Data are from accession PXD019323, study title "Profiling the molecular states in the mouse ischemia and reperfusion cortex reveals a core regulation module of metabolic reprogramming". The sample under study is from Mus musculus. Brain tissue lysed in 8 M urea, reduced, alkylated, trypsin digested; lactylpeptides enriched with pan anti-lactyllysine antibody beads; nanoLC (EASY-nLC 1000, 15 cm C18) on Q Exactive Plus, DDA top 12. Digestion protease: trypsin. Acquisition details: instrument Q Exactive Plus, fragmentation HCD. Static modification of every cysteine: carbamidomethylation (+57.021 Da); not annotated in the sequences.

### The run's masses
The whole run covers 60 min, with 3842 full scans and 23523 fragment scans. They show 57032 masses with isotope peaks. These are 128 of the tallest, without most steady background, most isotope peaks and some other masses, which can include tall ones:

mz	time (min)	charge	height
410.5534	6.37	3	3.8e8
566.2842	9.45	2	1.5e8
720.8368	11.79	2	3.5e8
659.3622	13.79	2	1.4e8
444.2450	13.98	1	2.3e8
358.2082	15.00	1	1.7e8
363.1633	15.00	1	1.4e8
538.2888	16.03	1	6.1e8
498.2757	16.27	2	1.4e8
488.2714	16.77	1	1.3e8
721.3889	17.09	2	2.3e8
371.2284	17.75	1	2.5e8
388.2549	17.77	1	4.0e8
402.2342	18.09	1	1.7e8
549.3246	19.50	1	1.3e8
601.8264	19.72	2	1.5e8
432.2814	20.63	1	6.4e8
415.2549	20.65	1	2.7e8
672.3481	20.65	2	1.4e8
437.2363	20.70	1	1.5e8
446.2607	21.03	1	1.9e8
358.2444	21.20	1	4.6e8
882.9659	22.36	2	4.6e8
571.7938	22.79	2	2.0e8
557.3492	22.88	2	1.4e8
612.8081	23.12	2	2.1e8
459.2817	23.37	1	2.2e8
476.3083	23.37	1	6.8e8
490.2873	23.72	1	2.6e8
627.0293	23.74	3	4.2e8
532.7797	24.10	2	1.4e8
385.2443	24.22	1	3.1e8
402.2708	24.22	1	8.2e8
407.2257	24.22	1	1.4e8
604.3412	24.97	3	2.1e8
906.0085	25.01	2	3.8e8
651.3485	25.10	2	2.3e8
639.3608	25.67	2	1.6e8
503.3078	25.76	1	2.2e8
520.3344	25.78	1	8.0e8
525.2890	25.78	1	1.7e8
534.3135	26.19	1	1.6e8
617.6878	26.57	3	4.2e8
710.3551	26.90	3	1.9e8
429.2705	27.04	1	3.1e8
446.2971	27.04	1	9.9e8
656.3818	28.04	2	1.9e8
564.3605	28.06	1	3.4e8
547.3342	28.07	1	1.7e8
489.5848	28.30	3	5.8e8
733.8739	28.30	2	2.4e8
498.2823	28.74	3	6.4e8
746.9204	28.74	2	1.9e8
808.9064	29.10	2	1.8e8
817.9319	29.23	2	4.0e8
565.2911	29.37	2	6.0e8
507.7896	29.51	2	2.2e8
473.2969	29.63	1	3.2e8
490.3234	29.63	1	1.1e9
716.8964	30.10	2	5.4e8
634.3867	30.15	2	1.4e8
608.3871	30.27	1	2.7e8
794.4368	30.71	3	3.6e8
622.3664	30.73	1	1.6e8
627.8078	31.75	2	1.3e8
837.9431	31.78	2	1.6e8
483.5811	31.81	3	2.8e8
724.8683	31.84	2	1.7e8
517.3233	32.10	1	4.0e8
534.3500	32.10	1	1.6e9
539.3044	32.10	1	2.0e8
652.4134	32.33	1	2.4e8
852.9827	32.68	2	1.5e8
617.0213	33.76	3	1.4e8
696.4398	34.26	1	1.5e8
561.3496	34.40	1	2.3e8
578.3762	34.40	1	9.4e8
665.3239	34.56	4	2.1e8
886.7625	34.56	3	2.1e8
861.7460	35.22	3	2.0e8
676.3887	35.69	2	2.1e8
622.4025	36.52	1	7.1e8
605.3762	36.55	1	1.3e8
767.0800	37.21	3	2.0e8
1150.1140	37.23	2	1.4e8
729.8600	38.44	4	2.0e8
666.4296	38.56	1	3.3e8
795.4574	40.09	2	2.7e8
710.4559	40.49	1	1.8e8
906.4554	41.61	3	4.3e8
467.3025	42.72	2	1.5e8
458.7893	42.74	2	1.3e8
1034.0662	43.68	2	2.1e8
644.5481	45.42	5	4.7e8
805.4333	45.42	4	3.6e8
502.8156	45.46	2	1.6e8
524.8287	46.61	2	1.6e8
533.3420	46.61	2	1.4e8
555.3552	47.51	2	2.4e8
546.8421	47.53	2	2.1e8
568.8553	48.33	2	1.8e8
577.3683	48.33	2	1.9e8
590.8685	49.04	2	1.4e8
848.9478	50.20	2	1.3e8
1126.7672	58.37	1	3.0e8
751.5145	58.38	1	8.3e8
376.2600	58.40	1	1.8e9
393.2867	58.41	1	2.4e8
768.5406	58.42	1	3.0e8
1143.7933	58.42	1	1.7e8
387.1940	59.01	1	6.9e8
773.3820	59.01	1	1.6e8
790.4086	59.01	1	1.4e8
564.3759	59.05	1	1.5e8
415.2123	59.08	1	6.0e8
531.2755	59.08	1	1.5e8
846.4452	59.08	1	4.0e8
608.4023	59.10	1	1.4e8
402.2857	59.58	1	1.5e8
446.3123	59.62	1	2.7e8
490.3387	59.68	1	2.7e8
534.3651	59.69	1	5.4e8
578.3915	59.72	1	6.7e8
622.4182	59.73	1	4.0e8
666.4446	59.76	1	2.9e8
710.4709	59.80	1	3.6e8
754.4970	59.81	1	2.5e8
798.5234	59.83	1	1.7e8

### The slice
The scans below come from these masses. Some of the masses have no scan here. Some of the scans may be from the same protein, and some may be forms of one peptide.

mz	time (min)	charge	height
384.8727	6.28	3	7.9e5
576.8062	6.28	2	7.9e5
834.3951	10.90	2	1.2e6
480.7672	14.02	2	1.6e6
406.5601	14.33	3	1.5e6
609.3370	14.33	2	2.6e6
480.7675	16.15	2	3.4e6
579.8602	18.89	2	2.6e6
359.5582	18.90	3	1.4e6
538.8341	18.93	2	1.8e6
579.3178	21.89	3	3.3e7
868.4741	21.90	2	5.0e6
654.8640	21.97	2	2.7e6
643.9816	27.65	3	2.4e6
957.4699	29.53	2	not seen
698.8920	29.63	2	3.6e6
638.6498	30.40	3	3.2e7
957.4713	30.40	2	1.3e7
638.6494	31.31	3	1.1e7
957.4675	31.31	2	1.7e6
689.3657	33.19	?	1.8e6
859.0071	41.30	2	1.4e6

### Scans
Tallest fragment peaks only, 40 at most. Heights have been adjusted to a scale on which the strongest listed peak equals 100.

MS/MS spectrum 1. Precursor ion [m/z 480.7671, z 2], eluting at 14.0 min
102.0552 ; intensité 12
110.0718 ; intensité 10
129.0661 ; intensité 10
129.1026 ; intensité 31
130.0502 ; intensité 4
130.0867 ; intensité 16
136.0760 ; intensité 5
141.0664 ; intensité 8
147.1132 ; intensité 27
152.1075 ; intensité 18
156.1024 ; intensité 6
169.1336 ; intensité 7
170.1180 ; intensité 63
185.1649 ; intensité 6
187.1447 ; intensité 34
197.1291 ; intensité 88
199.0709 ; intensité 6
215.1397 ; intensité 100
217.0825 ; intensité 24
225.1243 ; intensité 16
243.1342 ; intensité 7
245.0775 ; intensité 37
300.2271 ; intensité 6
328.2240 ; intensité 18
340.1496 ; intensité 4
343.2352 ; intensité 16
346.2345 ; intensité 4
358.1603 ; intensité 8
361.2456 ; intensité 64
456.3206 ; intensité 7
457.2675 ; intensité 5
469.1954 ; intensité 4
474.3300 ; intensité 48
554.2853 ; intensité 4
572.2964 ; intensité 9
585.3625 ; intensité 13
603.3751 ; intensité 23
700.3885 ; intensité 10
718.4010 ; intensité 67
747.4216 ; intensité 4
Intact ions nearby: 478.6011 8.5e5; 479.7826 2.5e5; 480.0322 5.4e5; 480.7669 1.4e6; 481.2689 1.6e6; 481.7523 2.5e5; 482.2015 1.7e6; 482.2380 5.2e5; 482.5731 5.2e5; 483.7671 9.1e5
Candidate: ELDELK(+86.04)K
P(correct): 90%
From: Sodium/potassium-transporting ATPase subunit alpha-2 (Atp1a2, Q6PIE5)
Peak identities:
102.0552 ; intensité 12 <a1>
110.0718 ; intensité 10 <none>
129.0661 ; intensité 10 <none>
129.1026 ; intensité 31 <y1-H2O>
130.0502 ; intensité 4 <none>
130.0867 ; intensité 16 <y1-NH3>
136.0760 ; intensité 5 <none>
141.0664 ; intensité 8 <none>
147.1132 ; intensité 27 <y1>
152.1075 ; intensité 18 <none>
156.1024 ; intensité 6 <none>
169.1336 ; intensité 7 <none>
170.1180 ; intensité 63 <none>
185.1649 ; intensité 6 <none>
187.1447 ; intensité 34 <none>
197.1291 ; intensité 88 <none>
199.0709 ; intensité 6 <none>
215.1397 ; intensité 100 <a2>
217.0825 ; intensité 24 <int. DE-CO>
225.1243 ; intensité 16 <b2-H2O>
243.1342 ; intensité 7 <b2>
245.0775 ; intensité 37 <int. DE>
300.2271 ; intensité 6 <int. LK(+86.04)-CO>
328.2240 ; intensité 18 <int. LK(+86.04)>
340.1496 ; intensité 4 <b3-H2O>
343.2352 ; intensité 16 <y2-H2O>
346.2345 ; intensité 4 <none>
358.1603 ; intensité 8 <b3>
361.2456 ; intensité 64 <y2>
456.3206 ; intensité 7 <y3-H2O>
457.2675 ; intensité 5 <int. ELK(+86.04)>
469.1954 ; intensité 4 <b4-H2O>
474.3300 ; intensité 48 <y3>
554.2853 ; intensité 4 <none>
572.2964 ; intensité 9 <int. DELK(+86.04)>
585.3625 ; intensité 13 <y4-H2O>
603.3751 ; intensité 23 <y4>
700.3885 ; intensité 10 <y5-H2O>
718.4010 ; intensité 67 <y5>
747.4216 ; intensité 4 <none>

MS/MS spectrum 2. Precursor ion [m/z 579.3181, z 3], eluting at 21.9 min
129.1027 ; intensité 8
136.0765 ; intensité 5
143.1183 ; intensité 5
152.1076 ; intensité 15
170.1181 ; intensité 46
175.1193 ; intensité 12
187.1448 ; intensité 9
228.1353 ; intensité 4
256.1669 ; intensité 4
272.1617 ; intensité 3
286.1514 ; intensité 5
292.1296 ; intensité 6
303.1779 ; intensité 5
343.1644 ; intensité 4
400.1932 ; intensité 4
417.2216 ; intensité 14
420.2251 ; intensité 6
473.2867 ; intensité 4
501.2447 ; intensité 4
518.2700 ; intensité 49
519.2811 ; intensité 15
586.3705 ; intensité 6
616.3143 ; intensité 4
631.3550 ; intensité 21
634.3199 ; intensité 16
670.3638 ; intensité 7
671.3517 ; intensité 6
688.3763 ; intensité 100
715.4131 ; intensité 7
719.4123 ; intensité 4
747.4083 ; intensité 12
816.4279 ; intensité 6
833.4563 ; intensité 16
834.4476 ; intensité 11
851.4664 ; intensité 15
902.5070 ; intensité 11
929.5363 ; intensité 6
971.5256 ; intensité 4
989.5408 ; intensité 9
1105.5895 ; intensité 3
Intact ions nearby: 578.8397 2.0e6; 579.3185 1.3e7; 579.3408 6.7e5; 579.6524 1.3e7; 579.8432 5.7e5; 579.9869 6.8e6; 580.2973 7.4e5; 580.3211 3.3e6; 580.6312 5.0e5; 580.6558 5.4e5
Candidate: KYQVDLSK(+86.04)GLTNQR
P(correct): 90%
From: Sodium/potassium-transporting ATPase subunit alpha-2 (Atp1a2, Q6PIE5)
Peak identities:
129.1027 ; intensité 8 <none>
136.0765 ; intensité 5 <Y immonium>
143.1183 ; intensité 5 <none>
152.1076 ; intensité 15 <none>
170.1181 ; intensité 46 <none>
175.1193 ; intensité 12 <y1>
187.1448 ; intensité 9 <none>
228.1353 ; intensité 4 <int. QV>
256.1669 ; intensité 4 <none>
272.1617 ; intensité 3 <int. K(+86.04)G>
286.1514 ; intensité 5 <y2-NH3>
292.1296 ; intensité 6 <int. YQ>
303.1779 ; intensité 5 <y2>
343.1644 ; intensité 4 <int. QVD>
400.1932 ; intensité 4 <y3-NH3>
417.2216 ; intensité 14 <y3>
420.2251 ; intensité 6 <b3>
473.2867 ; intensité 4 <none>
501.2447 ; intensité 4 <y4-NH3>
518.2700 ; intensité 49 <y4>
519.2811 ; intensité 15 <none>
586.3705 ; intensité 6 <none>
616.3143 ; intensité 4 <b5-H2O>
631.3550 ; intensité 21 <y5>
634.3199 ; intensité 16 <b5>
670.3638 ; intensité 7 <y6-H2O>
671.3517 ; intensité 6 <y6-NH3>
688.3763 ; intensité 100 <y6>
715.4131 ; intensité 7 <none>
719.4123 ; intensité 4 <a6>
747.4083 ; intensité 12 <b6>
816.4279 ; intensité 6 <b7-H2O>
833.4563 ; intensité 16 <none>
834.4476 ; intensité 11 <none>
851.4664 ; intensité 15 <none>
902.5070 ; intensité 11 <y7>
929.5363 ; intensité 6 <none>
971.5256 ; intensité 4 <y8-H2O>
989.5408 ; intensité 9 <y8>
1105.5895 ; intensité 3 <b9>

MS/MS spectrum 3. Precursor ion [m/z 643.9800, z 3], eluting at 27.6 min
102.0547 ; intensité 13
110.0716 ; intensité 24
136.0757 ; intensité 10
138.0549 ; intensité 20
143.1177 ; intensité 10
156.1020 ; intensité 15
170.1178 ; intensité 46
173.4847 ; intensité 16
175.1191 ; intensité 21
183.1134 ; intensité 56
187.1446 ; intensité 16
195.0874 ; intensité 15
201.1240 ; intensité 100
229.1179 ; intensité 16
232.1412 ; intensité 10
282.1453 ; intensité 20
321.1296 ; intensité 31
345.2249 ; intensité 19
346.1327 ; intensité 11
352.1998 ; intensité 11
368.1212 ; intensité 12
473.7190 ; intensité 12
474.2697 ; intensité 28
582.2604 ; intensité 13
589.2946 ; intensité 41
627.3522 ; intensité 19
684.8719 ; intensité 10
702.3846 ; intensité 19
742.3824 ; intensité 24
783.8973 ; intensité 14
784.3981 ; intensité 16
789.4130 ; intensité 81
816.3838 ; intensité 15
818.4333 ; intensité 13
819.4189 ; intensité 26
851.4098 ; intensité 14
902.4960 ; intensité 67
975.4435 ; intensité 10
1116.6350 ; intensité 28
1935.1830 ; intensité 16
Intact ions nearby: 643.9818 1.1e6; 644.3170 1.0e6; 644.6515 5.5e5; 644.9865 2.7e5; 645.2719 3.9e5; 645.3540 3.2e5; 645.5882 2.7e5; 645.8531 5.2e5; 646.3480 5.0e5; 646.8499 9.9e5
Candidate: EVAM(+15.99)DDHK(+86.04)LSLDELGR
P(correct): 90%
From: Sodium/potassium-transporting ATPase subunit alpha-2 (Atp1a2, Q6PIE5)
Peak identities:
102.0547 ; intensité 13 <a1>
110.0716 ; intensité 24 <H immonium>
136.0757 ; intensité 10 <none>
138.0549 ; intensité 20 <none>
143.1177 ; intensité 10 <none>
156.1020 ; intensité 15 <none>
170.1178 ; intensité 46 <none>
173.4847 ; intensité 16 <none>
175.1191 ; intensité 21 <y1>
183.1134 ; intensité 56 <none>
187.1446 ; intensité 16 <none>
195.0874 ; intensité 15 <none>
201.1240 ; intensité 100 <a2>
229.1179 ; intensité 16 <b2>
232.1412 ; intensité 10 <y2>
282.1453 ; intensité 20 <b3-H2O>
321.1296 ; intensité 31 <none>
345.2249 ; intensité 19 <y3>
346.1327 ; intensité 11 <none>
352.1998 ; intensité 11 <int. HK(+86.04)>
368.1212 ; intensité 12 <int. DDH>
473.7190 ; intensité 12 <none>
474.2697 ; intensité 28 <y4>
582.2604 ; intensité 13 <none>
589.2946 ; intensité 41 <y5>
627.3522 ; intensité 19 <y10^2>
684.8719 ; intensité 10 <y11^2>
702.3846 ; intensité 19 <y6>
742.3824 ; intensité 24 <y12^2>
783.8973 ; intensité 14 <none>
784.3981 ; intensité 16 <none>
789.4130 ; intensité 81 <y7>
816.3838 ; intensité 15 <none>
818.4333 ; intensité 13 <none>
819.4189 ; intensité 26 <y14-CH4SO^2>
851.4098 ; intensité 14 <y14^2>
902.4960 ; intensité 67 <y8>
975.4435 ; intensité 10 <none>
1116.6350 ; intensité 28 <y9>
1935.1830 ; intensité 16 <none>

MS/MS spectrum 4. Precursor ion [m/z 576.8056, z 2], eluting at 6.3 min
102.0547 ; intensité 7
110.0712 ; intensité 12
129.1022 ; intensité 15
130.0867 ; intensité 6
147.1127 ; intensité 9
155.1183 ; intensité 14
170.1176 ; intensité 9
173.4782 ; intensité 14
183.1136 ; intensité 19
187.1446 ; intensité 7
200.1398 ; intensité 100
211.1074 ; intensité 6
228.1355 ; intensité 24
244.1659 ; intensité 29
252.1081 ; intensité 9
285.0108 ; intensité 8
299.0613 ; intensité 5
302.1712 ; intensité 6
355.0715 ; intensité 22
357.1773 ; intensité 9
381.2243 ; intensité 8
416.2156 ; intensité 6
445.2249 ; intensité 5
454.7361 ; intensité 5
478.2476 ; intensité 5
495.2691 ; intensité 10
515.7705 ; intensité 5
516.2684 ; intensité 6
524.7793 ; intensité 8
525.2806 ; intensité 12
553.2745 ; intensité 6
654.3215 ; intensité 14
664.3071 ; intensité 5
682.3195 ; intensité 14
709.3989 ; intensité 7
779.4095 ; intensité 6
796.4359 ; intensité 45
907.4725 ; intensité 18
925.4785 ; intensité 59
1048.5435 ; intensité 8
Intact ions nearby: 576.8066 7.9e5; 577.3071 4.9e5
Candidate: NLESK(+86.04)NHPK
P(correct): 90%
From: Plexin-A4 (Plxna4, Q80UG2) (or a close relative)
Peak identities:
102.0547 ; intensité 7 <E immonium>
110.0712 ; intensité 12 <H immonium>
129.1022 ; intensité 15 <y1-H2O>
130.0867 ; intensité 6 <y1-NH3>
147.1127 ; intensité 9 <y1>
155.1183 ; intensité 14 <none>
170.1176 ; intensité 9 <none>
173.4782 ; intensité 14 <none>
183.1136 ; intensité 19 <none>
187.1446 ; intensité 7 <none>
200.1398 ; intensité 100 <a2>
211.1074 ; intensité 6 <b2-NH3>
228.1355 ; intensité 24 <b2>
244.1659 ; intensité 29 <y2>
252.1081 ; intensité 9 <int. NH>
285.0108 ; intensité 8 <none>
299.0613 ; intensité 5 <none>
302.1712 ; intensité 6 <int. SK(+86.04)>
355.0715 ; intensité 22 <none>
357.1773 ; intensité 9 <b3>
381.2243 ; intensité 8 <y3>
416.2156 ; intensité 6 <int. SK(+86.04)N>
445.2249 ; intensité 5 <none>
454.7361 ; intensité 5 <none>
478.2476 ; intensité 5 <y4-NH3>
495.2691 ; intensité 10 <y4>
515.7705 ; intensité 5 <none>
516.2684 ; intensité 6 <none>
524.7793 ; intensité 8 <none>
525.2806 ; intensité 12 <none>
553.2745 ; intensité 6 <int. SK(+86.04)NH>
654.3215 ; intensité 14 <none>
664.3071 ; intensité 5 <none>
682.3195 ; intensité 14 <none>
709.3989 ; intensité 7 <y5>
779.4095 ; intensité 6 <y6-NH3>
796.4359 ; intensité 45 <y6>
907.4725 ; intensité 18 <y7-H2O>
925.4785 ; intensité 59 <y7>
1048.5435 ; intensité 8 <none>

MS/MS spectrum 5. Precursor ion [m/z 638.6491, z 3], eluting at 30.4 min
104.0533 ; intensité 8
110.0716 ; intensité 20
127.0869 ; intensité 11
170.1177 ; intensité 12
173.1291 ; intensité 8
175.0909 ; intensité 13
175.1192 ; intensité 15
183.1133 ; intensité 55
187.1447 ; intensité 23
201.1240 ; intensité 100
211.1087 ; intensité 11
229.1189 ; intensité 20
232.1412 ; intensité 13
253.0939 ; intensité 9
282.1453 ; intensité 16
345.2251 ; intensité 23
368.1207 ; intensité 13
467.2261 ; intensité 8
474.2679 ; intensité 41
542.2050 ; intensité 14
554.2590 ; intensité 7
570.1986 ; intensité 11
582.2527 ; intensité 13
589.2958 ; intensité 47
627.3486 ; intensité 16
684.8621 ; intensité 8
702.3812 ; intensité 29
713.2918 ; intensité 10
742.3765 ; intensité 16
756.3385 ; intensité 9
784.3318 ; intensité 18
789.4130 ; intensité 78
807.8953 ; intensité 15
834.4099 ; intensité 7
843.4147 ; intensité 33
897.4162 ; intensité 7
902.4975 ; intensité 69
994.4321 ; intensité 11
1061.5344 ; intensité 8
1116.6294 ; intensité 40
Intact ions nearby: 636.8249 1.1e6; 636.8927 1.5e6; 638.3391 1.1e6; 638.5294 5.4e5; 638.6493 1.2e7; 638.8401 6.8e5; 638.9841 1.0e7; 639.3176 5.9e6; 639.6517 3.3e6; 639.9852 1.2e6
Relative to scan 3, this peptide measures about 15.99 Da lighter. Shared peaks include that scan's y5, y6, y7, y8, y9, y10^2, y11^2 and y12^2. Shifted by that mass, divided by the ion's charge: that scan's y14^2 to 843.4147.
Candidate: EVAMDDHK(+86.04)LSLDELGR
P(correct): 90%
From: Sodium/potassium-transporting ATPase subunit alpha-2 (Atp1a2, Q6PIE5)
Peak identities:
104.0533 ; intensité 8 <M immonium>
110.0716 ; intensité 20 <H immonium>
127.0869 ; intensité 11 <none>
170.1177 ; intensité 12 <none>
173.1291 ; intensité 8 <none>
175.0909 ; intensité 13 <none>
175.1192 ; intensité 15 <y1>
183.1133 ; intensité 55 <none>
187.1447 ; intensité 23 <none>
201.1240 ; intensité 100 <a2>
211.1087 ; intensité 11 <b2-H2O>
229.1189 ; intensité 20 <b2>
232.1412 ; intensité 13 <y2>
253.0939 ; intensité 9 <int. DH>
282.1453 ; intensité 16 <b3-H2O>
345.2251 ; intensité 23 <y3>
368.1207 ; intensité 13 <int. DDH>
467.2261 ; intensité 8 <int. DHK(+86.04)>
474.2679 ; intensité 41 <y4>
542.2050 ; intensité 14 <none>
554.2590 ; intensité 7 <b9-H2O^2>
570.1986 ; intensité 11 <none>
582.2527 ; intensité 13 <int. DDHK(+86.04)>
589.2958 ; intensité 47 <y5>
627.3486 ; intensité 16 <y10^2>
684.8621 ; intensité 8 <y11^2>
702.3812 ; intensité 29 <y6>
713.2918 ; intensité 10 <none>
742.3765 ; intensité 16 <y12^2>
756.3385 ; intensité 9 <none>
784.3318 ; intensité 18 <none>
789.4130 ; intensité 78 <y7>
807.8953 ; intensité 15 <y13^2>
834.4099 ; intensité 7 <y14-H2O^2>
843.4147 ; intensité 33 <y14^2>
897.4162 ; intensité 7 <none>
902.4975 ; intensité 69 <y8>
994.4321 ; intensité 11 <b8-H2O>
1061.5344 ; intensité 8 <none>
1116.6294 ; intensité 40 <y9>

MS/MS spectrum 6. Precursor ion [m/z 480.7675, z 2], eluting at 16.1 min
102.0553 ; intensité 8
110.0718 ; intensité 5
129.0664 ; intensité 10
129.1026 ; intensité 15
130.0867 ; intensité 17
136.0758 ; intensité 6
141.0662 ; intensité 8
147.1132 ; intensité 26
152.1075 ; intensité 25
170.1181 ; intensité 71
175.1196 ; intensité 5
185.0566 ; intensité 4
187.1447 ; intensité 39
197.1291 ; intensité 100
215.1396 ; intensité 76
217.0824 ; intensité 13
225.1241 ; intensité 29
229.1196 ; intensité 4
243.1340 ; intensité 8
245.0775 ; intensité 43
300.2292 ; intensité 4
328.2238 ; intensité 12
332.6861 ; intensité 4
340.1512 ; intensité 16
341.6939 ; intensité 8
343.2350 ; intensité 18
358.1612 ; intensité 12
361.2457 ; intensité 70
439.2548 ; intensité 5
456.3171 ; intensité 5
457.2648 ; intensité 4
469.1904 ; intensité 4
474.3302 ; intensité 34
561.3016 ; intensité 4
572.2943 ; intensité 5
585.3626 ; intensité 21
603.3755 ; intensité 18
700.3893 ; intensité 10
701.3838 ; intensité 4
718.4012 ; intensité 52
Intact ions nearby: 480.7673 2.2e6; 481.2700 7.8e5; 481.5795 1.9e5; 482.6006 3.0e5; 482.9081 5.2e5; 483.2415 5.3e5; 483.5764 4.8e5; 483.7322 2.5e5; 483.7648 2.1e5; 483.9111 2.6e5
Same precursor as scan 1, but 2 min later. The peaks in common include scan 1's b2, b3, y1, y2, y3, y4 and y5.
Candidate: ELDELK(+86.04)K
P(correct): 90%
From: Sodium/potassium-transporting ATPase subunit alpha-2 (Atp1a2, Q6PIE5)
Peak identities:
102.0553 ; intensité 8 <a1>
110.0718 ; intensité 5 <none>
129.0664 ; intensité 10 <none>
129.1026 ; intensité 15 <y1-H2O>
130.0867 ; intensité 17 <y1-NH3>
136.0758 ; intensité 6 <none>
141.0662 ; intensité 8 <none>
147.1132 ; intensité 26 <y1>
152.1075 ; intensité 25 <none>
170.1181 ; intensité 71 <none>
175.1196 ; intensité 5 <none>
185.0566 ; intensité 4 <none>
187.1447 ; intensité 39 <none>
197.1291 ; intensité 100 <none>
215.1396 ; intensité 76 <a2>
217.0824 ; intensité 13 <int. DE-CO>
225.1241 ; intensité 29 <b2-H2O>
229.1196 ; intensité 4 <int. LD>
243.1340 ; intensité 8 <b2>
245.0775 ; intensité 43 <int. DE>
300.2292 ; intensité 4 <int. LK(+86.04)-CO>
328.2238 ; intensité 12 <int. LK(+86.04)>
332.6861 ; intensité 4 <none>
340.1512 ; intensité 16 <b3-H2O>
341.6939 ; intensité 8 <none>
343.2350 ; intensité 18 <y2-H2O>
358.1612 ; intensité 12 <b3>
361.2457 ; intensité 70 <y2>
439.2548 ; intensité 5 <int. ELK(+86.04)-H2O>
456.3171 ; intensité 5 <y3-H2O>
457.2648 ; intensité 4 <int. ELK(+86.04)>
469.1904 ; intensité 4 <b4-H2O>
474.3302 ; intensité 34 <y3>
561.3016 ; intensité 4 <none>
572.2943 ; intensité 5 <int. DELK(+86.04)>
585.3626 ; intensité 21 <y4-H2O>
603.3755 ; intensité 18 <y4>
700.3893 ; intensité 10 <y5-H2O>
701.3838 ; intensité 4 <none>
718.4012 ; intensité 52 <y5>

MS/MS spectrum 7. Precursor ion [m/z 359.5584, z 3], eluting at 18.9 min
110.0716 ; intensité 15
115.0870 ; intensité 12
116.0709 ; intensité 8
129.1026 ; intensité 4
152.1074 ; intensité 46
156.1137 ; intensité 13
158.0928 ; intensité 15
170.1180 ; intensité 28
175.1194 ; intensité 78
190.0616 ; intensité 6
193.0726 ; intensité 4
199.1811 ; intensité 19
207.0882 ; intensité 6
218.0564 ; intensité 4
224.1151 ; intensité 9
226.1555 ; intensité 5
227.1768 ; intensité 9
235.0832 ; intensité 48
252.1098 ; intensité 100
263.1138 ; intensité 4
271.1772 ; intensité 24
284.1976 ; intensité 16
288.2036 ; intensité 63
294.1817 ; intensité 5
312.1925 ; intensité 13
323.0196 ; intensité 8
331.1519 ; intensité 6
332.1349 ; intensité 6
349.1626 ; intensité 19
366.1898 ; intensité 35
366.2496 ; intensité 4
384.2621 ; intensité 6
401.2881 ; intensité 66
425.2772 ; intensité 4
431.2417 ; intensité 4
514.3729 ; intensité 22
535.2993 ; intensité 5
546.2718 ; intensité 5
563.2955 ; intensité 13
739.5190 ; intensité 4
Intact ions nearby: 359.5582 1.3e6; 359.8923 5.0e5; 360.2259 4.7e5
Candidate: NHPK(+86.04)LLLR
P(correct): 90%
From: Plexin-A4 (Plxna4, Q80UG2) (or a close relative)
Peak identities:
110.0716 ; intensité 15 <H immonium>
115.0870 ; intensité 12 <none>
116.0709 ; intensité 8 <none>
129.1026 ; intensité 4 <none>
152.1074 ; intensité 46 <none>
156.1137 ; intensité 13 <none>
158.0928 ; intensité 15 <y1-NH3>
170.1180 ; intensité 28 <none>
175.1194 ; intensité 78 <y1>
190.0616 ; intensité 6 <none>
193.0726 ; intensité 4 <none>
199.1811 ; intensité 19 <int. LL-CO>
207.0882 ; intensité 6 <none>
218.0564 ; intensité 4 <none>
224.1151 ; intensité 9 <a2>
226.1555 ; intensité 5 <none>
227.1768 ; intensité 9 <int. LL>
235.0832 ; intensité 48 <b2-NH3>
252.1098 ; intensité 100 <b2>
263.1138 ; intensité 4 <none>
271.1772 ; intensité 24 <y2-NH3>
284.1976 ; intensité 16 <int. PK(+86.04)-CO>
288.2036 ; intensité 63 <y2>
294.1817 ; intensité 5 <none>
312.1925 ; intensité 13 <int. PK(+86.04)>
323.0196 ; intensité 8 <none>
331.1519 ; intensité 6 <b3-H2O>
332.1349 ; intensité 6 <b3-NH3>
349.1626 ; intensité 19 <b3>
366.1898 ; intensité 35 <none>
366.2496 ; intensité 4 <none>
384.2621 ; intensité 6 <y3-NH3>
401.2881 ; intensité 66 <y3>
425.2772 ; intensité 4 <int. PK(+86.04)L>
431.2417 ; intensité 4 <none>
514.3729 ; intensité 22 <y4>
535.2993 ; intensité 5 <a4>
546.2718 ; intensité 5 <b4-NH3>
563.2955 ; intensité 13 <b4>
739.5190 ; intensité 4 <none>

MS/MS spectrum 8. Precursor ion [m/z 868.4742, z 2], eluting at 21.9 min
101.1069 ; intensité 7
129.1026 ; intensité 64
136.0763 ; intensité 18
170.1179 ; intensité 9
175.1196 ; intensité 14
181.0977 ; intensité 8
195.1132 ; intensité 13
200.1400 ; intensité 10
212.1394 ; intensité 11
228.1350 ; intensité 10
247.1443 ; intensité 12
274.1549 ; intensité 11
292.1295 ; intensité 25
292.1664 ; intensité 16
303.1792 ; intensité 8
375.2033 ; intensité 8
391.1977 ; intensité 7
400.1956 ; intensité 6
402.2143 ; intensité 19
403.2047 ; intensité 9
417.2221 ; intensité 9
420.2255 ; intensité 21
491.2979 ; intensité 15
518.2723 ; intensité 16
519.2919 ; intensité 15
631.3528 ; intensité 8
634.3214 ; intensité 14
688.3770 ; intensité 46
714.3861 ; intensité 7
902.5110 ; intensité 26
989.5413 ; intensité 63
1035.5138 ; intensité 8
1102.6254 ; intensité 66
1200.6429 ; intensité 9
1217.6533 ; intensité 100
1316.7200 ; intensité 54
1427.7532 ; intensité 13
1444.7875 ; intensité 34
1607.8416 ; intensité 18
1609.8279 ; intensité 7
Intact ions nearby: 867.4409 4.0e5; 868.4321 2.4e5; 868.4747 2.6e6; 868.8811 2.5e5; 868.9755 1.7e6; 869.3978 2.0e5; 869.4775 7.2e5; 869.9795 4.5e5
Same neutral mass as scan 2, in a different charge state and at about the same time. Shared peaks include scan 2's y1, y2, y3, y4, y5, y6, y7 and y8.
Candidate: KYQVDLSK(+86.04)GLTNQR
P(correct): 90%
From: Sodium/potassium-transporting ATPase subunit alpha-2 (Atp1a2, Q6PIE5)
Peak identities:
101.1069 ; intensité 7 <a1>
129.1026 ; intensité 64 <none>
136.0763 ; intensité 18 <Y immonium>
170.1179 ; intensité 9 <none>
175.1196 ; intensité 14 <y1>
181.0977 ; intensité 8 <none>
195.1132 ; intensité 13 <none>
200.1400 ; intensité 10 <int. QV-CO>
212.1394 ; intensité 11 <none>
228.1350 ; intensité 10 <int. QV>
247.1443 ; intensité 12 <none>
274.1549 ; intensité 11 <b2-H2O>
292.1295 ; intensité 25 <int. YQ>
292.1664 ; intensité 16 <b2>
303.1792 ; intensité 8 <y2>
375.2033 ; intensité 8 <none>
391.1977 ; intensité 7 <int. YQV>
400.1956 ; intensité 6 <y3-NH3>
402.2143 ; intensité 19 <b3-H2O>
403.2047 ; intensité 9 <none>
417.2221 ; intensité 9 <y3>
420.2255 ; intensité 21 <b3>
491.2979 ; intensité 15 <a4>
518.2723 ; intensité 16 <y4>
519.2919 ; intensité 15 <b4>
631.3528 ; intensité 8 <y5>
634.3214 ; intensité 14 <b5>
688.3770 ; intensité 46 <y6>
714.3861 ; intensité 7 <y12-NH3^2>
902.5110 ; intensité 26 <y7>
989.5413 ; intensité 63 <y8>
1035.5138 ; intensité 8 <none>
1102.6254 ; intensité 66 <y9>
1200.6429 ; intensité 9 <none>
1217.6533 ; intensité 100 <y10>
1316.7200 ; intensité 54 <y11>
1427.7532 ; intensité 13 <y12-NH3>
1444.7875 ; intensité 34 <y12>
1607.8416 ; intensité 18 <y13>
1609.8279 ; intensité 7 <none>

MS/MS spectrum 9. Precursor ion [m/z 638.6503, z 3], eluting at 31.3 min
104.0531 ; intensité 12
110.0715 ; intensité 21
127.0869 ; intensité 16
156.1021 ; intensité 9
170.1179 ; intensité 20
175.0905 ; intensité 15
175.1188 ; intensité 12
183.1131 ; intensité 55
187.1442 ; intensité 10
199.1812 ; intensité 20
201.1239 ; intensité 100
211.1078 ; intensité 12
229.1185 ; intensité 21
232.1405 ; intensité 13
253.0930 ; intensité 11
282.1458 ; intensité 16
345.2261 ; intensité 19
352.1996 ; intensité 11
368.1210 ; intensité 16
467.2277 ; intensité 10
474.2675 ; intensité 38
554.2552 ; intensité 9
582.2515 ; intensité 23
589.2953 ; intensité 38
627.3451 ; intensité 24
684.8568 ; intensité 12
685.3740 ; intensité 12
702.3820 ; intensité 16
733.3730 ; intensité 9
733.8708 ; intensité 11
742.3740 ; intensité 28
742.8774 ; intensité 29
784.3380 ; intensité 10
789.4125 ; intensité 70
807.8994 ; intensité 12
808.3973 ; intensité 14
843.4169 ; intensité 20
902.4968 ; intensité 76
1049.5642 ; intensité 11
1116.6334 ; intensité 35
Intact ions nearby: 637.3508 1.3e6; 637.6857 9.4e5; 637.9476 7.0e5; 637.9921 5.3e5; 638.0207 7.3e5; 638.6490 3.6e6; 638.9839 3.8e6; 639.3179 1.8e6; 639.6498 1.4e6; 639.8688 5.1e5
The same precursor as scan 5. Shared peaks include that scan's y7, y8, y9, y10^2, y11^2, y12^2, y13^2 and y14^2.
Candidate: EVAMDDHK(+86.04)LSLDELGR
P(correct): 90%
From: Sodium/potassium-transporting ATPase subunit alpha-2 (Atp1a2, Q6PIE5)
Peak identities:
104.0531 ; intensité 12 <M immonium>
110.0715 ; intensité 21 <H immonium>
127.0869 ; intensité 16 <none>
156.1021 ; intensité 9 <none>
170.1179 ; intensité 20 <none>
175.0905 ; intensité 15 <none>
175.1188 ; intensité 12 <y1>
183.1131 ; intensité 55 <none>
187.1442 ; intensité 10 <none>
199.1812 ; intensité 20 <none>
201.1239 ; intensité 100 <a2>
211.1078 ; intensité 12 <b2-H2O>
229.1185 ; intensité 21 <b2>
232.1405 ; intensité 13 <y2>
253.0930 ; intensité 11 <int. DH>
282.1458 ; intensité 16 <b3-H2O>
345.2261 ; intensité 19 <y3>
352.1996 ; intensité 11 <int. HK(+86.04)>
368.1210 ; intensité 16 <int. DDH>
467.2277 ; intensité 10 <int. DHK(+86.04)>
474.2675 ; intensité 38 <y4>
554.2552 ; intensité 9 <b9-H2O^2>
582.2515 ; intensité 23 <int. DDHK(+86.04)>
589.2953 ; intensité 38 <y5>
627.3451 ; intensité 24 <y10^2>
684.8568 ; intensité 12 <y11^2>
685.3740 ; intensité 12 <none>
702.3820 ; intensité 16 <y6>
733.3730 ; intensité 9 <y12-H2O^2>
733.8708 ; intensité 11 <y12-NH3^2>
742.3740 ; intensité 28 <y12^2>
742.8774 ; intensité 29 <y12^2 iso1>
784.3380 ; intensité 10 <none>
789.4125 ; intensité 70 <y7>
807.8994 ; intensité 12 <y13^2>
808.3973 ; intensité 14 <y13^2 iso1>
843.4169 ; intensité 20 <y14^2>
902.4968 ; intensité 76 <y8>
1049.5642 ; intensité 11 <none>
1116.6334 ; intensité 35 <y9>

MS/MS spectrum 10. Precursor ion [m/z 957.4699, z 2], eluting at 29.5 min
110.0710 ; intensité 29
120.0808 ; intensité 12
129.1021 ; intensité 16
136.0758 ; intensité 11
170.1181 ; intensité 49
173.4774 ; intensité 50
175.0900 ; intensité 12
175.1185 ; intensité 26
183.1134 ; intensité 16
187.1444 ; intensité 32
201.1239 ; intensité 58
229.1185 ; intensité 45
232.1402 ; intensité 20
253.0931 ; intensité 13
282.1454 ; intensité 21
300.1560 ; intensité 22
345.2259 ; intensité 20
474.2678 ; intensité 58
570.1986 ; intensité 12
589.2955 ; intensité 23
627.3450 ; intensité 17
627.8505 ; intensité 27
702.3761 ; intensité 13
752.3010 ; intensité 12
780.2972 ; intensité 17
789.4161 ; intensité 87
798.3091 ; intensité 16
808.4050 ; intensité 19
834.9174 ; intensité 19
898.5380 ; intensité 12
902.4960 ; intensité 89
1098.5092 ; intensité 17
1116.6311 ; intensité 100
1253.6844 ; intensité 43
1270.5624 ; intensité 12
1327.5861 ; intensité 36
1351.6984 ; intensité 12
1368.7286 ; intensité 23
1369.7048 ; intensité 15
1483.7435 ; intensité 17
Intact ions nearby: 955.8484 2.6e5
The same neutral mass as scan 5, at another charge. Shared peaks include scan 5's y3, y4, y5, y6, y7, y8, y9 and y10^2.
Candidate: EVAMDDHK(+86.04)LSLDELGR
P(correct): 90%
From: Sodium/potassium-transporting ATPase subunit alpha-2 (Atp1a2, Q6PIE5)
Peak identities:
110.0710 ; intensité 29 <H immonium>
120.0808 ; intensité 12 <none>
129.1021 ; intensité 16 <none>
136.0758 ; intensité 11 <none>
170.1181 ; intensité 49 <none>
173.4774 ; intensité 50 <none>
175.0900 ; intensité 12 <none>
175.1185 ; intensité 26 <y1>
183.1134 ; intensité 16 <none>
187.1444 ; intensité 32 <none>
201.1239 ; intensité 58 <a2>
229.1185 ; intensité 45 <b2>
232.1402 ; intensité 20 <y2>
253.0931 ; intensité 13 <int. DH>
282.1454 ; intensité 21 <b3-H2O>
300.1560 ; intensité 22 <b3>
345.2259 ; intensité 20 <y3>
474.2678 ; intensité 58 <y4>
570.1986 ; intensité 12 <none>
589.2955 ; intensité 23 <y5>
627.3450 ; intensité 17 <y10^2>
627.8505 ; intensité 27 <none>
702.3761 ; intensité 13 <y6>
752.3010 ; intensité 12 <none>
780.2972 ; intensité 17 <b7-H2O>
789.4161 ; intensité 87 <y7>
798.3091 ; intensité 16 <b7>
808.4050 ; intensité 19 <none>
834.9174 ; intensité 19 <none>
898.5380 ; intensité 12 <none>
902.4960 ; intensité 89 <y8>
1098.5092 ; intensité 17 <none>
1116.6311 ; intensité 100 <y9>
1253.6844 ; intensité 43 <y10>
1270.5624 ; intensité 12 <none>
1327.5861 ; intensité 36 <none>
1351.6984 ; intensité 12 <y11-NH3>
1368.7286 ; intensité 23 <y11>
1369.7048 ; intensité 15 <none>
1483.7435 ; intensité 17 <y12>

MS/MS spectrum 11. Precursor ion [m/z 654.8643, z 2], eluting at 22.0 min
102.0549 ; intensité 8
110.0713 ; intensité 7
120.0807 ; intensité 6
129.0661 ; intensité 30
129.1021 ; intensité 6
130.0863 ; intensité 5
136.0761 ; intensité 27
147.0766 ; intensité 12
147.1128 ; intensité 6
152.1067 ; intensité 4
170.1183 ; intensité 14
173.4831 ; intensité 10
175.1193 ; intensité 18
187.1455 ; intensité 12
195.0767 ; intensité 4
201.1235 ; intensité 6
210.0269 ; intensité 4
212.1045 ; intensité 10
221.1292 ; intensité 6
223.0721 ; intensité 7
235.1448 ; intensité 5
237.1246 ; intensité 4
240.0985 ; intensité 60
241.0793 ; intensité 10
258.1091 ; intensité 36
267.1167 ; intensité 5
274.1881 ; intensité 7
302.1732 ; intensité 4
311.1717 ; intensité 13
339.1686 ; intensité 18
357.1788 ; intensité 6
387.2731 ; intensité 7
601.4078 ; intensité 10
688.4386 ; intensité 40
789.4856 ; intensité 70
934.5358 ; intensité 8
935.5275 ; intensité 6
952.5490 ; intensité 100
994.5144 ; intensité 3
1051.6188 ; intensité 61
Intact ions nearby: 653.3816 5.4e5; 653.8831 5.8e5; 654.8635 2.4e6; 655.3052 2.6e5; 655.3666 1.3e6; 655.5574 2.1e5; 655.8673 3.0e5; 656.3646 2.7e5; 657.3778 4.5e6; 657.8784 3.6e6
Candidate: EQVYTSK(+86.04)LVR
P(correct): 90%
From: Plexin-A4 (Plxna4, Q80UG2)
Peak identities:
102.0549 ; intensité 8 <a1>
110.0713 ; intensité 7 <none>
120.0807 ; intensité 6 <none>
129.0661 ; intensité 30 <none>
129.1021 ; intensité 6 <none>
130.0863 ; intensité 5 <none>
136.0761 ; intensité 27 <Y immonium>
147.0766 ; intensité 12 <none>
147.1128 ; intensité 6 <none>
152.1067 ; intensité 4 <none>
170.1183 ; intensité 14 <none>
173.4831 ; intensité 10 <none>
175.1193 ; intensité 18 <y1>
187.1455 ; intensité 12 <none>
195.0767 ; intensité 4 <none>
201.1235 ; intensité 6 <none>
210.0269 ; intensité 4 <none>
212.1045 ; intensité 10 <none>
221.1292 ; intensité 6 <none>
223.0721 ; intensité 7 <none>
235.1448 ; intensité 5 <none>
237.1246 ; intensité 4 <none>
240.0985 ; intensité 60 <b2-H2O>
241.0793 ; intensité 10 <none>
258.1091 ; intensité 36 <b2>
267.1167 ; intensité 5 <none>
274.1881 ; intensité 7 <y2>
302.1732 ; intensité 4 <int. SK(+86.04)>
311.1717 ; intensité 13 <none>
339.1686 ; intensité 18 <b3-H2O>
357.1788 ; intensité 6 <b3>
387.2731 ; intensité 7 <y3>
601.4078 ; intensité 10 <y4>
688.4386 ; intensité 40 <y5>
789.4856 ; intensité 70 <y6>
934.5358 ; intensité 8 <y7-H2O>
935.5275 ; intensité 6 <y7-NH3>
952.5490 ; intensité 100 <y7>
994.5144 ; intensité 3 <none>
1051.6188 ; intensité 61 <y8>

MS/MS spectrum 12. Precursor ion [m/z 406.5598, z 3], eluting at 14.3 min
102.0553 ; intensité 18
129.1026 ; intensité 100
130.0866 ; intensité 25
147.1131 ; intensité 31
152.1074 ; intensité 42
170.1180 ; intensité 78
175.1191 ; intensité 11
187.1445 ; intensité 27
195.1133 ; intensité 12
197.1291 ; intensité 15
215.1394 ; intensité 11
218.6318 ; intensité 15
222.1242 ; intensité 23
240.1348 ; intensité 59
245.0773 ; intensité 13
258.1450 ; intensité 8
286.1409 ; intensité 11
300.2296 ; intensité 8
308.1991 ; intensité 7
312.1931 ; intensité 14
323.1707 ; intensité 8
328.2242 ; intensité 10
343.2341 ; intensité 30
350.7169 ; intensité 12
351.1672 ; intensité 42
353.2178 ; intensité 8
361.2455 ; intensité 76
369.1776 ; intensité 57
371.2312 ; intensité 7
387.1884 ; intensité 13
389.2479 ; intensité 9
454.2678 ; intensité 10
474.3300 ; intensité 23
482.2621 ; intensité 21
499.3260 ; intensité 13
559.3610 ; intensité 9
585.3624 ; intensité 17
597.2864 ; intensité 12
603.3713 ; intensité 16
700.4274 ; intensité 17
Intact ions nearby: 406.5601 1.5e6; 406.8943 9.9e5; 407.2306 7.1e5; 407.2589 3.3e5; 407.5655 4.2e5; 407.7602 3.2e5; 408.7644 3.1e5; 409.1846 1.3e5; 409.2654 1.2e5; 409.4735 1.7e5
Relative to scan 6, the neutral mass is about 257.14 Da heavier. Recurring here: that scan's y1, y2, y3 and y4.
Candidate: EKELDELK(+86.04)K
P(correct): 90%
From: Sodium/potassium-transporting ATPase subunit alpha-2 (Atp1a2, Q6PIE5)
Peak identities:
102.0553 ; intensité 18 <a1>
129.1026 ; intensité 100 <y1-H2O>
130.0866 ; intensité 25 <y1-NH3>
147.1131 ; intensité 31 <y1>
152.1074 ; intensité 42 <none>
170.1180 ; intensité 78 <none>
175.1191 ; intensité 11 <none>
187.1445 ; intensité 27 <none>
195.1133 ; intensité 12 <none>
197.1291 ; intensité 15 <none>
215.1394 ; intensité 11 <none>
218.6318 ; intensité 15 <none>
222.1242 ; intensité 23 <none>
240.1348 ; intensité 59 <b2-H2O>
245.0773 ; intensité 13 <int. DE>
258.1450 ; intensité 8 <b2>
286.1409 ; intensité 11 <none>
300.2296 ; intensité 8 <int. LK(+86.04)-CO>
308.1991 ; intensité 7 <none>
312.1931 ; intensité 14 <none>
323.1707 ; intensité 8 <none>
328.2242 ; intensité 10 <int. LK(+86.04)>
343.2341 ; intensité 30 <y2-H2O>
350.7169 ; intensité 12 <none>
351.1672 ; intensité 42 <none>
353.2178 ; intensité 8 <int. KEL-H2O>
361.2455 ; intensité 76 <y2>
369.1776 ; intensité 57 <b3-H2O>
371.2312 ; intensité 7 <int. KEL>
387.1884 ; intensité 13 <b3>
389.2479 ; intensité 9 <none>
454.2678 ; intensité 10 <none>
474.3300 ; intensité 23 <y3>
482.2621 ; intensité 21 <b4-H2O>
499.3260 ; intensité 13 <none>
559.3610 ; intensité 9 <none>
585.3624 ; intensité 17 <y4-H2O>
597.2864 ; intensité 12 <b5-H2O>
603.3713 ; intensité 16 <y4>
700.4274 ; intensité 17 <none>

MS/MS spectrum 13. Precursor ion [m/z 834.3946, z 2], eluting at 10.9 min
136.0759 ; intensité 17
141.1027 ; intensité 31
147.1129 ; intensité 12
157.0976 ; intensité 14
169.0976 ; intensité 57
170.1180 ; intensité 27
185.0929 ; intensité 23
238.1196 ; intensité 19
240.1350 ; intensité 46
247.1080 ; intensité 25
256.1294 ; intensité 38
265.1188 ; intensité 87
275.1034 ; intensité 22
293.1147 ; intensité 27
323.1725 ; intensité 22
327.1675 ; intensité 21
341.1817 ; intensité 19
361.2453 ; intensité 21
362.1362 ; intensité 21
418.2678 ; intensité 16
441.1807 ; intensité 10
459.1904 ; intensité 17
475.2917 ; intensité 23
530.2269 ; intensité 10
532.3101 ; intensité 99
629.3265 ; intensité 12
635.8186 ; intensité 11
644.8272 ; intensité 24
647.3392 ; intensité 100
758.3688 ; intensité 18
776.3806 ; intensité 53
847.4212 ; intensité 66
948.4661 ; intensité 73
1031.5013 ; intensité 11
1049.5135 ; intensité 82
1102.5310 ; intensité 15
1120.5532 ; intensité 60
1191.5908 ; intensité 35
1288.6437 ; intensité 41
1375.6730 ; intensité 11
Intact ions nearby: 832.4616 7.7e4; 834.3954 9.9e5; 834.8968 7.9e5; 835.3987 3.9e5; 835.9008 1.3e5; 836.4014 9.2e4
Candidate: EYSPAATTAEN(+0.98)GGGK(+86.04)K
P(correct): 40%
From: Sodium/potassium-transporting ATPase subunit alpha-2 (Atp1a2, Q6PIE5), if the peptide is right
Peak identities:
136.0759 ; intensité 17 <Y immonium>
141.1027 ; intensité 31 <int. PA-CO>
147.1129 ; intensité 12 <y1>
157.0976 ; intensité 14 <int. SP-CO>
169.0976 ; intensité 57 <int. PA>
170.1180 ; intensité 27 <none>
185.0929 ; intensité 23 <int. SP>
238.1196 ; intensité 19 <int. SPA-H2O>
240.1350 ; intensité 46 <int. PAA>
247.1080 ; intensité 25 <none>
256.1294 ; intensité 38 <int. SPA>
265.1188 ; intensité 87 <a2>
275.1034 ; intensité 22 <b2-H2O>
293.1147 ; intensité 27 <b2>
323.1725 ; intensité 22 <none>
327.1675 ; intensité 21 <int. SPAA>
341.1817 ; intensité 19 <int. PAAT>
361.2453 ; intensité 21 <y2>
362.1362 ; intensité 21 <b3-H2O>
418.2678 ; intensité 16 <y3>
441.1807 ; intensité 10 <none>
459.1904 ; intensité 17 <b4-H2O>
475.2917 ; intensité 23 <y4>
530.2269 ; intensité 10 <b5-H2O>
532.3101 ; intensité 99 <y5>
629.3265 ; intensité 12 <none>
635.8186 ; intensité 11 <y13-H2O^2>
644.8272 ; intensité 24 <y13^2>
647.3392 ; intensité 100 <y6>
758.3688 ; intensité 18 <y7-H2O>
776.3806 ; intensité 53 <y7>
847.4212 ; intensité 66 <y8>
948.4661 ; intensité 73 <y9>
1031.5013 ; intensité 11 <y10-H2O>
1049.5135 ; intensité 82 <y10>
1102.5310 ; intensité 15 <y11-H2O>
1120.5532 ; intensité 60 <y11>
1191.5908 ; intensité 35 <y12>
1288.6437 ; intensité 41 <y13>
1375.6730 ; intensité 11 <y14>

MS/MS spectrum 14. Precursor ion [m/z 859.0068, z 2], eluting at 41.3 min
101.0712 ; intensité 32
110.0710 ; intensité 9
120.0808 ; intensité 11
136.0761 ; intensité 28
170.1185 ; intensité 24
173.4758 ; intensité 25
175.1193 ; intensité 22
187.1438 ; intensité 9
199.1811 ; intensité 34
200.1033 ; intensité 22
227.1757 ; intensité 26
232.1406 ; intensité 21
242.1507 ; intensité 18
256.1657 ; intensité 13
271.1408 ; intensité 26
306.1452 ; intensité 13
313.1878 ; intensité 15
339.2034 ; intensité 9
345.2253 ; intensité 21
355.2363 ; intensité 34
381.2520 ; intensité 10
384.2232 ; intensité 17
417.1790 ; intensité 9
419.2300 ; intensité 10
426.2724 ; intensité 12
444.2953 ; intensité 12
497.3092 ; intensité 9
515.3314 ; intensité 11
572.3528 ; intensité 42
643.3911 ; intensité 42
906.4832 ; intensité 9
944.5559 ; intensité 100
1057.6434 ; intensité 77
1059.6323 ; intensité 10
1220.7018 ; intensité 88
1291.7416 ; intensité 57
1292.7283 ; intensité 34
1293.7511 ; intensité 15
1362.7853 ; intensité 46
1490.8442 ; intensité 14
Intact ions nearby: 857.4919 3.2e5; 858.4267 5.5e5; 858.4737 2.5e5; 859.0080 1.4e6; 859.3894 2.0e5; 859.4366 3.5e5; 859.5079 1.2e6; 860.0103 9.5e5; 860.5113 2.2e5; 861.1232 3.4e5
Candidate: LLQAAYLSK(+86.04)AGAVLGR
P(correct): 90%
From: Plexin-A4 (Plxna4, Q80UG2)
Peak identities:
101.0712 ; intensité 32 <Q immonium>
110.0710 ; intensité 9 <none>
120.0808 ; intensité 11 <none>
136.0761 ; intensité 28 <Y immonium>
170.1185 ; intensité 24 <none>
173.4758 ; intensité 25 <none>
175.1193 ; intensité 22 <y1>
187.1438 ; intensité 9 <none>
199.1811 ; intensité 34 <a2>
200.1033 ; intensité 22 <int. QA>
227.1757 ; intensité 26 <b2>
232.1406 ; intensité 21 <y2>
242.1507 ; intensité 18 <int. LQ>
256.1657 ; intensité 13 <none>
271.1408 ; intensité 26 <int. QAA>
306.1452 ; intensité 13 <int. AAY>
313.1878 ; intensité 15 <int. LQA>
339.2034 ; intensité 9 <none>
345.2253 ; intensité 21 <y3>
355.2363 ; intensité 34 <b3>
381.2520 ; intensité 10 <none>
384.2232 ; intensité 17 <int. LQAA>
417.1790 ; intensité 9 <none>
419.2300 ; intensité 10 <int. AAYL>
426.2724 ; intensité 12 <b4>
444.2953 ; intensité 12 <y4>
497.3092 ; intensité 9 <b5>
515.3314 ; intensité 11 <y5>
572.3528 ; intensité 42 <y6>
643.3911 ; intensité 42 <y7>
906.4832 ; intensité 9 <none>
944.5559 ; intensité 100 <y9>
1057.6434 ; intensité 77 <y10>
1059.6323 ; intensité 10 <none>
1220.7018 ; intensité 88 <y11>
1291.7416 ; intensité 57 <y12>
1292.7283 ; intensité 34 <none>
1293.7511 ; intensité 15 <none>
1362.7853 ; intensité 46 <y13>
1490.8442 ; intensité 14 <y14>

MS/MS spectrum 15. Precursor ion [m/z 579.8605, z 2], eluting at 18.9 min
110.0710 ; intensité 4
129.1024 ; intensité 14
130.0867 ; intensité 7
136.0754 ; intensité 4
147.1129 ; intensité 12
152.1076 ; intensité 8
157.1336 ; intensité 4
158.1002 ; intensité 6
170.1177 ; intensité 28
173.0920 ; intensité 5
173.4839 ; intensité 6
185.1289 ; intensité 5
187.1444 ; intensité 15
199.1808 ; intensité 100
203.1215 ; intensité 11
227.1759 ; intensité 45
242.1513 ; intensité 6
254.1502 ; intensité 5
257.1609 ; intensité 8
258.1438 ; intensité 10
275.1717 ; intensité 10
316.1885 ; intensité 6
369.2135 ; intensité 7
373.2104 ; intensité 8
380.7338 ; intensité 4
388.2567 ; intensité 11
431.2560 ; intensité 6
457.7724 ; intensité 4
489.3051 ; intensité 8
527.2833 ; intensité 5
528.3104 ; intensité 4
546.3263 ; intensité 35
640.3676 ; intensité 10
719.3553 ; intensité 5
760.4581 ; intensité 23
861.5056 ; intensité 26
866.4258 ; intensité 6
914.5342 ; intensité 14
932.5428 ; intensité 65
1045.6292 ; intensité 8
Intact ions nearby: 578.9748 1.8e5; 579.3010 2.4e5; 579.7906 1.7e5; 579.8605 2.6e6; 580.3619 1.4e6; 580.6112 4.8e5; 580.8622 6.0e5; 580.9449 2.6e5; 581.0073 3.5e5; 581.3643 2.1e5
Candidate: LLATK(+86.04)GTLQK
P(correct): 90%
From: Plexin-A4 (Plxna4, Q80UG2) (or a close relative)
Peak identities:
110.0710 ; intensité 4 <none>
129.1024 ; intensité 14 <y1-H2O>
130.0867 ; intensité 7 <y1-NH3>
136.0754 ; intensité 4 <none>
147.1129 ; intensité 12 <y1>
152.1076 ; intensité 8 <none>
157.1336 ; intensité 4 <int. LA-CO>
158.1002 ; intensité 6 <none>
170.1177 ; intensité 28 <none>
173.0920 ; intensité 5 <int. AT>
173.4839 ; intensité 6 <none>
185.1289 ; intensité 5 <int. LA>
187.1444 ; intensité 15 <none>
199.1808 ; intensité 100 <a2>
203.1215 ; intensité 11 <none>
227.1759 ; intensité 45 <b2>
242.1513 ; intensité 6 <int. LQ>
254.1502 ; intensité 5 <none>
257.1609 ; intensité 8 <y2-H2O>
258.1438 ; intensité 10 <y2-NH3>
275.1717 ; intensité 10 <y2>
316.1885 ; intensité 6 <int. TK(+86.04)>
369.2135 ; intensité 7 <none>
373.2104 ; intensité 8 <int. TK(+86.04)G>
380.7338 ; intensité 4 <y6^2>
388.2567 ; intensité 11 <y3>
431.2560 ; intensité 6 <y7^2>
457.7724 ; intensité 4 <y8-H2O^2>
489.3051 ; intensité 8 <y4>
527.2833 ; intensité 5 <none>
528.3104 ; intensité 4 <y5-H2O>
546.3263 ; intensité 35 <y5>
640.3676 ; intensité 10 <none>
719.3553 ; intensité 5 <none>
760.4581 ; intensité 23 <y6>
861.5056 ; intensité 26 <y7>
866.4258 ; intensité 6 <none>
914.5342 ; intensité 14 <y8-H2O>
932.5428 ; intensité 65 <y8>
1045.6292 ; intensité 8 <y9>

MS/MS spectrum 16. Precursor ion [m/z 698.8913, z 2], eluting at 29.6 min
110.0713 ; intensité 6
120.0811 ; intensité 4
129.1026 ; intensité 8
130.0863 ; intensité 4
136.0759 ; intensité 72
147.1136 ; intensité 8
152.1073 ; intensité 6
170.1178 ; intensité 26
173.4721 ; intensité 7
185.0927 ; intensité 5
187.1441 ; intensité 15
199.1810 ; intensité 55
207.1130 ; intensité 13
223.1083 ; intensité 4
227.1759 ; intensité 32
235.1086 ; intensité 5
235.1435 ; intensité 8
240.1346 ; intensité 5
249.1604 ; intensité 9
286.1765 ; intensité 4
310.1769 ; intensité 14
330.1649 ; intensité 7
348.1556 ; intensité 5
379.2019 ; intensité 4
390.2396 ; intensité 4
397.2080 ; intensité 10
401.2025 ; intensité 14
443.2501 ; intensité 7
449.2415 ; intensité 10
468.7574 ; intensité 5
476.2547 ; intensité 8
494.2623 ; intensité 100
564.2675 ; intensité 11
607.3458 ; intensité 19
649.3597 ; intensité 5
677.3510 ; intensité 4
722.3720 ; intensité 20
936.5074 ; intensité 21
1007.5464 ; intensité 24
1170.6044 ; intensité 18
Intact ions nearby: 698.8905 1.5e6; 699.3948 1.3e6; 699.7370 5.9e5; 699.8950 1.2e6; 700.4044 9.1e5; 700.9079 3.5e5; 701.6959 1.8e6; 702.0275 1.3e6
Candidate: LLYAK(+86.04)DIPSYK
P(correct): 90%
From: Plexin-A4 (Plxna4, Q80UG2) (or a close relative)
Peak identities:
110.0713 ; intensité 6 <none>
120.0811 ; intensité 4 <none>
129.1026 ; intensité 8 <y1-H2O>
130.0863 ; intensité 4 <y1-NH3>
136.0759 ; intensité 72 <Y immonium>
147.1136 ; intensité 8 <y1>
152.1073 ; intensité 6 <none>
170.1178 ; intensité 26 <none>
173.4721 ; intensité 7 <none>
185.0927 ; intensité 5 <int. PS>
187.1441 ; intensité 15 <none>
199.1810 ; intensité 55 <a2>
207.1130 ; intensité 13 <int. YA-CO>
223.1083 ; intensité 4 <none>
227.1759 ; intensité 32 <b2>
235.1086 ; intensité 5 <int. YA>
235.1435 ; intensité 8 <none>
240.1346 ; intensité 5 <none>
249.1604 ; intensité 9 <none>
286.1765 ; intensité 4 <int. AK(+86.04)>
310.1769 ; intensité 14 <y2>
330.1649 ; intensité 7 <int. K(+86.04)D>
348.1556 ; intensité 5 <int. PSY>
379.2019 ; intensité 4 <y3-H2O>
390.2396 ; intensité 4 <b3>
397.2080 ; intensité 10 <y3>
401.2025 ; intensité 14 <int. AK(+86.04)D>
443.2501 ; intensité 7 <int. K(+86.04)DI>
449.2415 ; intensité 10 <int. YAK(+86.04)>
468.7574 ; intensité 5 <y7^2>
476.2547 ; intensité 8 <y4-H2O>
494.2623 ; intensité 100 <y4>
564.2675 ; intensité 11 <int. YAK(+86.04)D>
607.3458 ; intensité 19 <y5>
649.3597 ; intensité 5 <none>
677.3510 ; intensité 4 <none>
722.3720 ; intensité 20 <y6>
936.5074 ; intensité 21 <y7>
1007.5464 ; intensité 24 <y8>
1170.6044 ; intensité 18 <y9>

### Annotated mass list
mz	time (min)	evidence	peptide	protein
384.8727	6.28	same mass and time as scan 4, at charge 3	NLESK(+86.04)NHPK	Plxna4 (or a close relative)
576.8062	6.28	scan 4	NLESK(+86.04)NHPK	Plxna4 (or a close relative)
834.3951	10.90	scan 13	EYSPAATTAEN(+0.98)GGGK(+86.04)K (only a guess)	Atp1a2, if the peptide is right
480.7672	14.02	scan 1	ELDELK(+86.04)K	Atp1a2
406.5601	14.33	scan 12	EKELDELK(+86.04)K	Atp1a2
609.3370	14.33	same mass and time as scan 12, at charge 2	EKELDELK(+86.04)K	Atp1a2
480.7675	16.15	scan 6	ELDELK(+86.04)K	Atp1a2
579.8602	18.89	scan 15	LLATK(+86.04)GTLQK	Plxna4 (or a close relative)
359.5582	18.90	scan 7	NHPK(+86.04)LLLR	Plxna4 (or a close relative)
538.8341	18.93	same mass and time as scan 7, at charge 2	NHPK(+86.04)LLLR	Plxna4 (or a close relative)
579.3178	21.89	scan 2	KYQVDLSK(+86.04)GLTNQR	Atp1a2
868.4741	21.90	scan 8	KYQVDLSK(+86.04)GLTNQR	Atp1a2
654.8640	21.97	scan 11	EQVYTSK(+86.04)LVR	Plxna4
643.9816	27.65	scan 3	EVAM(+15.99)DDHK(+86.04)LSLDELGR	Atp1a2
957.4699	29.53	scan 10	EVAMDDHK(+86.04)LSLDELGR	Atp1a2
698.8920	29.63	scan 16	LLYAK(+86.04)DIPSYK	Plxna4 (or a close relative)
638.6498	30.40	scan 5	EVAMDDHK(+86.04)LSLDELGR	Atp1a2
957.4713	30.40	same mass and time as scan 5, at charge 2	EVAMDDHK(+86.04)LSLDELGR	Atp1a2
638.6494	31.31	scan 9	EVAMDDHK(+86.04)LSLDELGR	Atp1a2
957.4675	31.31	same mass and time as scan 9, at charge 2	EVAMDDHK(+86.04)LSLDELGR	Atp1a2
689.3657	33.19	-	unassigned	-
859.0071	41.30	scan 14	LLQAAYLSK(+86.04)AGAVLGR	Plxna4

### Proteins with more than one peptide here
- Scans 1, 2, 3, 5, 6, 8, 9, 10 and 12: 4 peptides of Sodium/potassium-transporting ATPase subunit alpha-2 (Atp1a2, Q6PIE5). These scans cover residues 27-65 of its 1020 residues. Scan 13 may belong here too.
- Scans 4, 7, 11, 14, 15 and 16: 6 peptides of Plexin-A4 (Plxna4, Q80UG2). These scans cover residues 272-281, 308-323, 1415-1427, 1680-1689 and 1797-1807 of its 1893 residues. 4 of the peptides could also come from a close relative.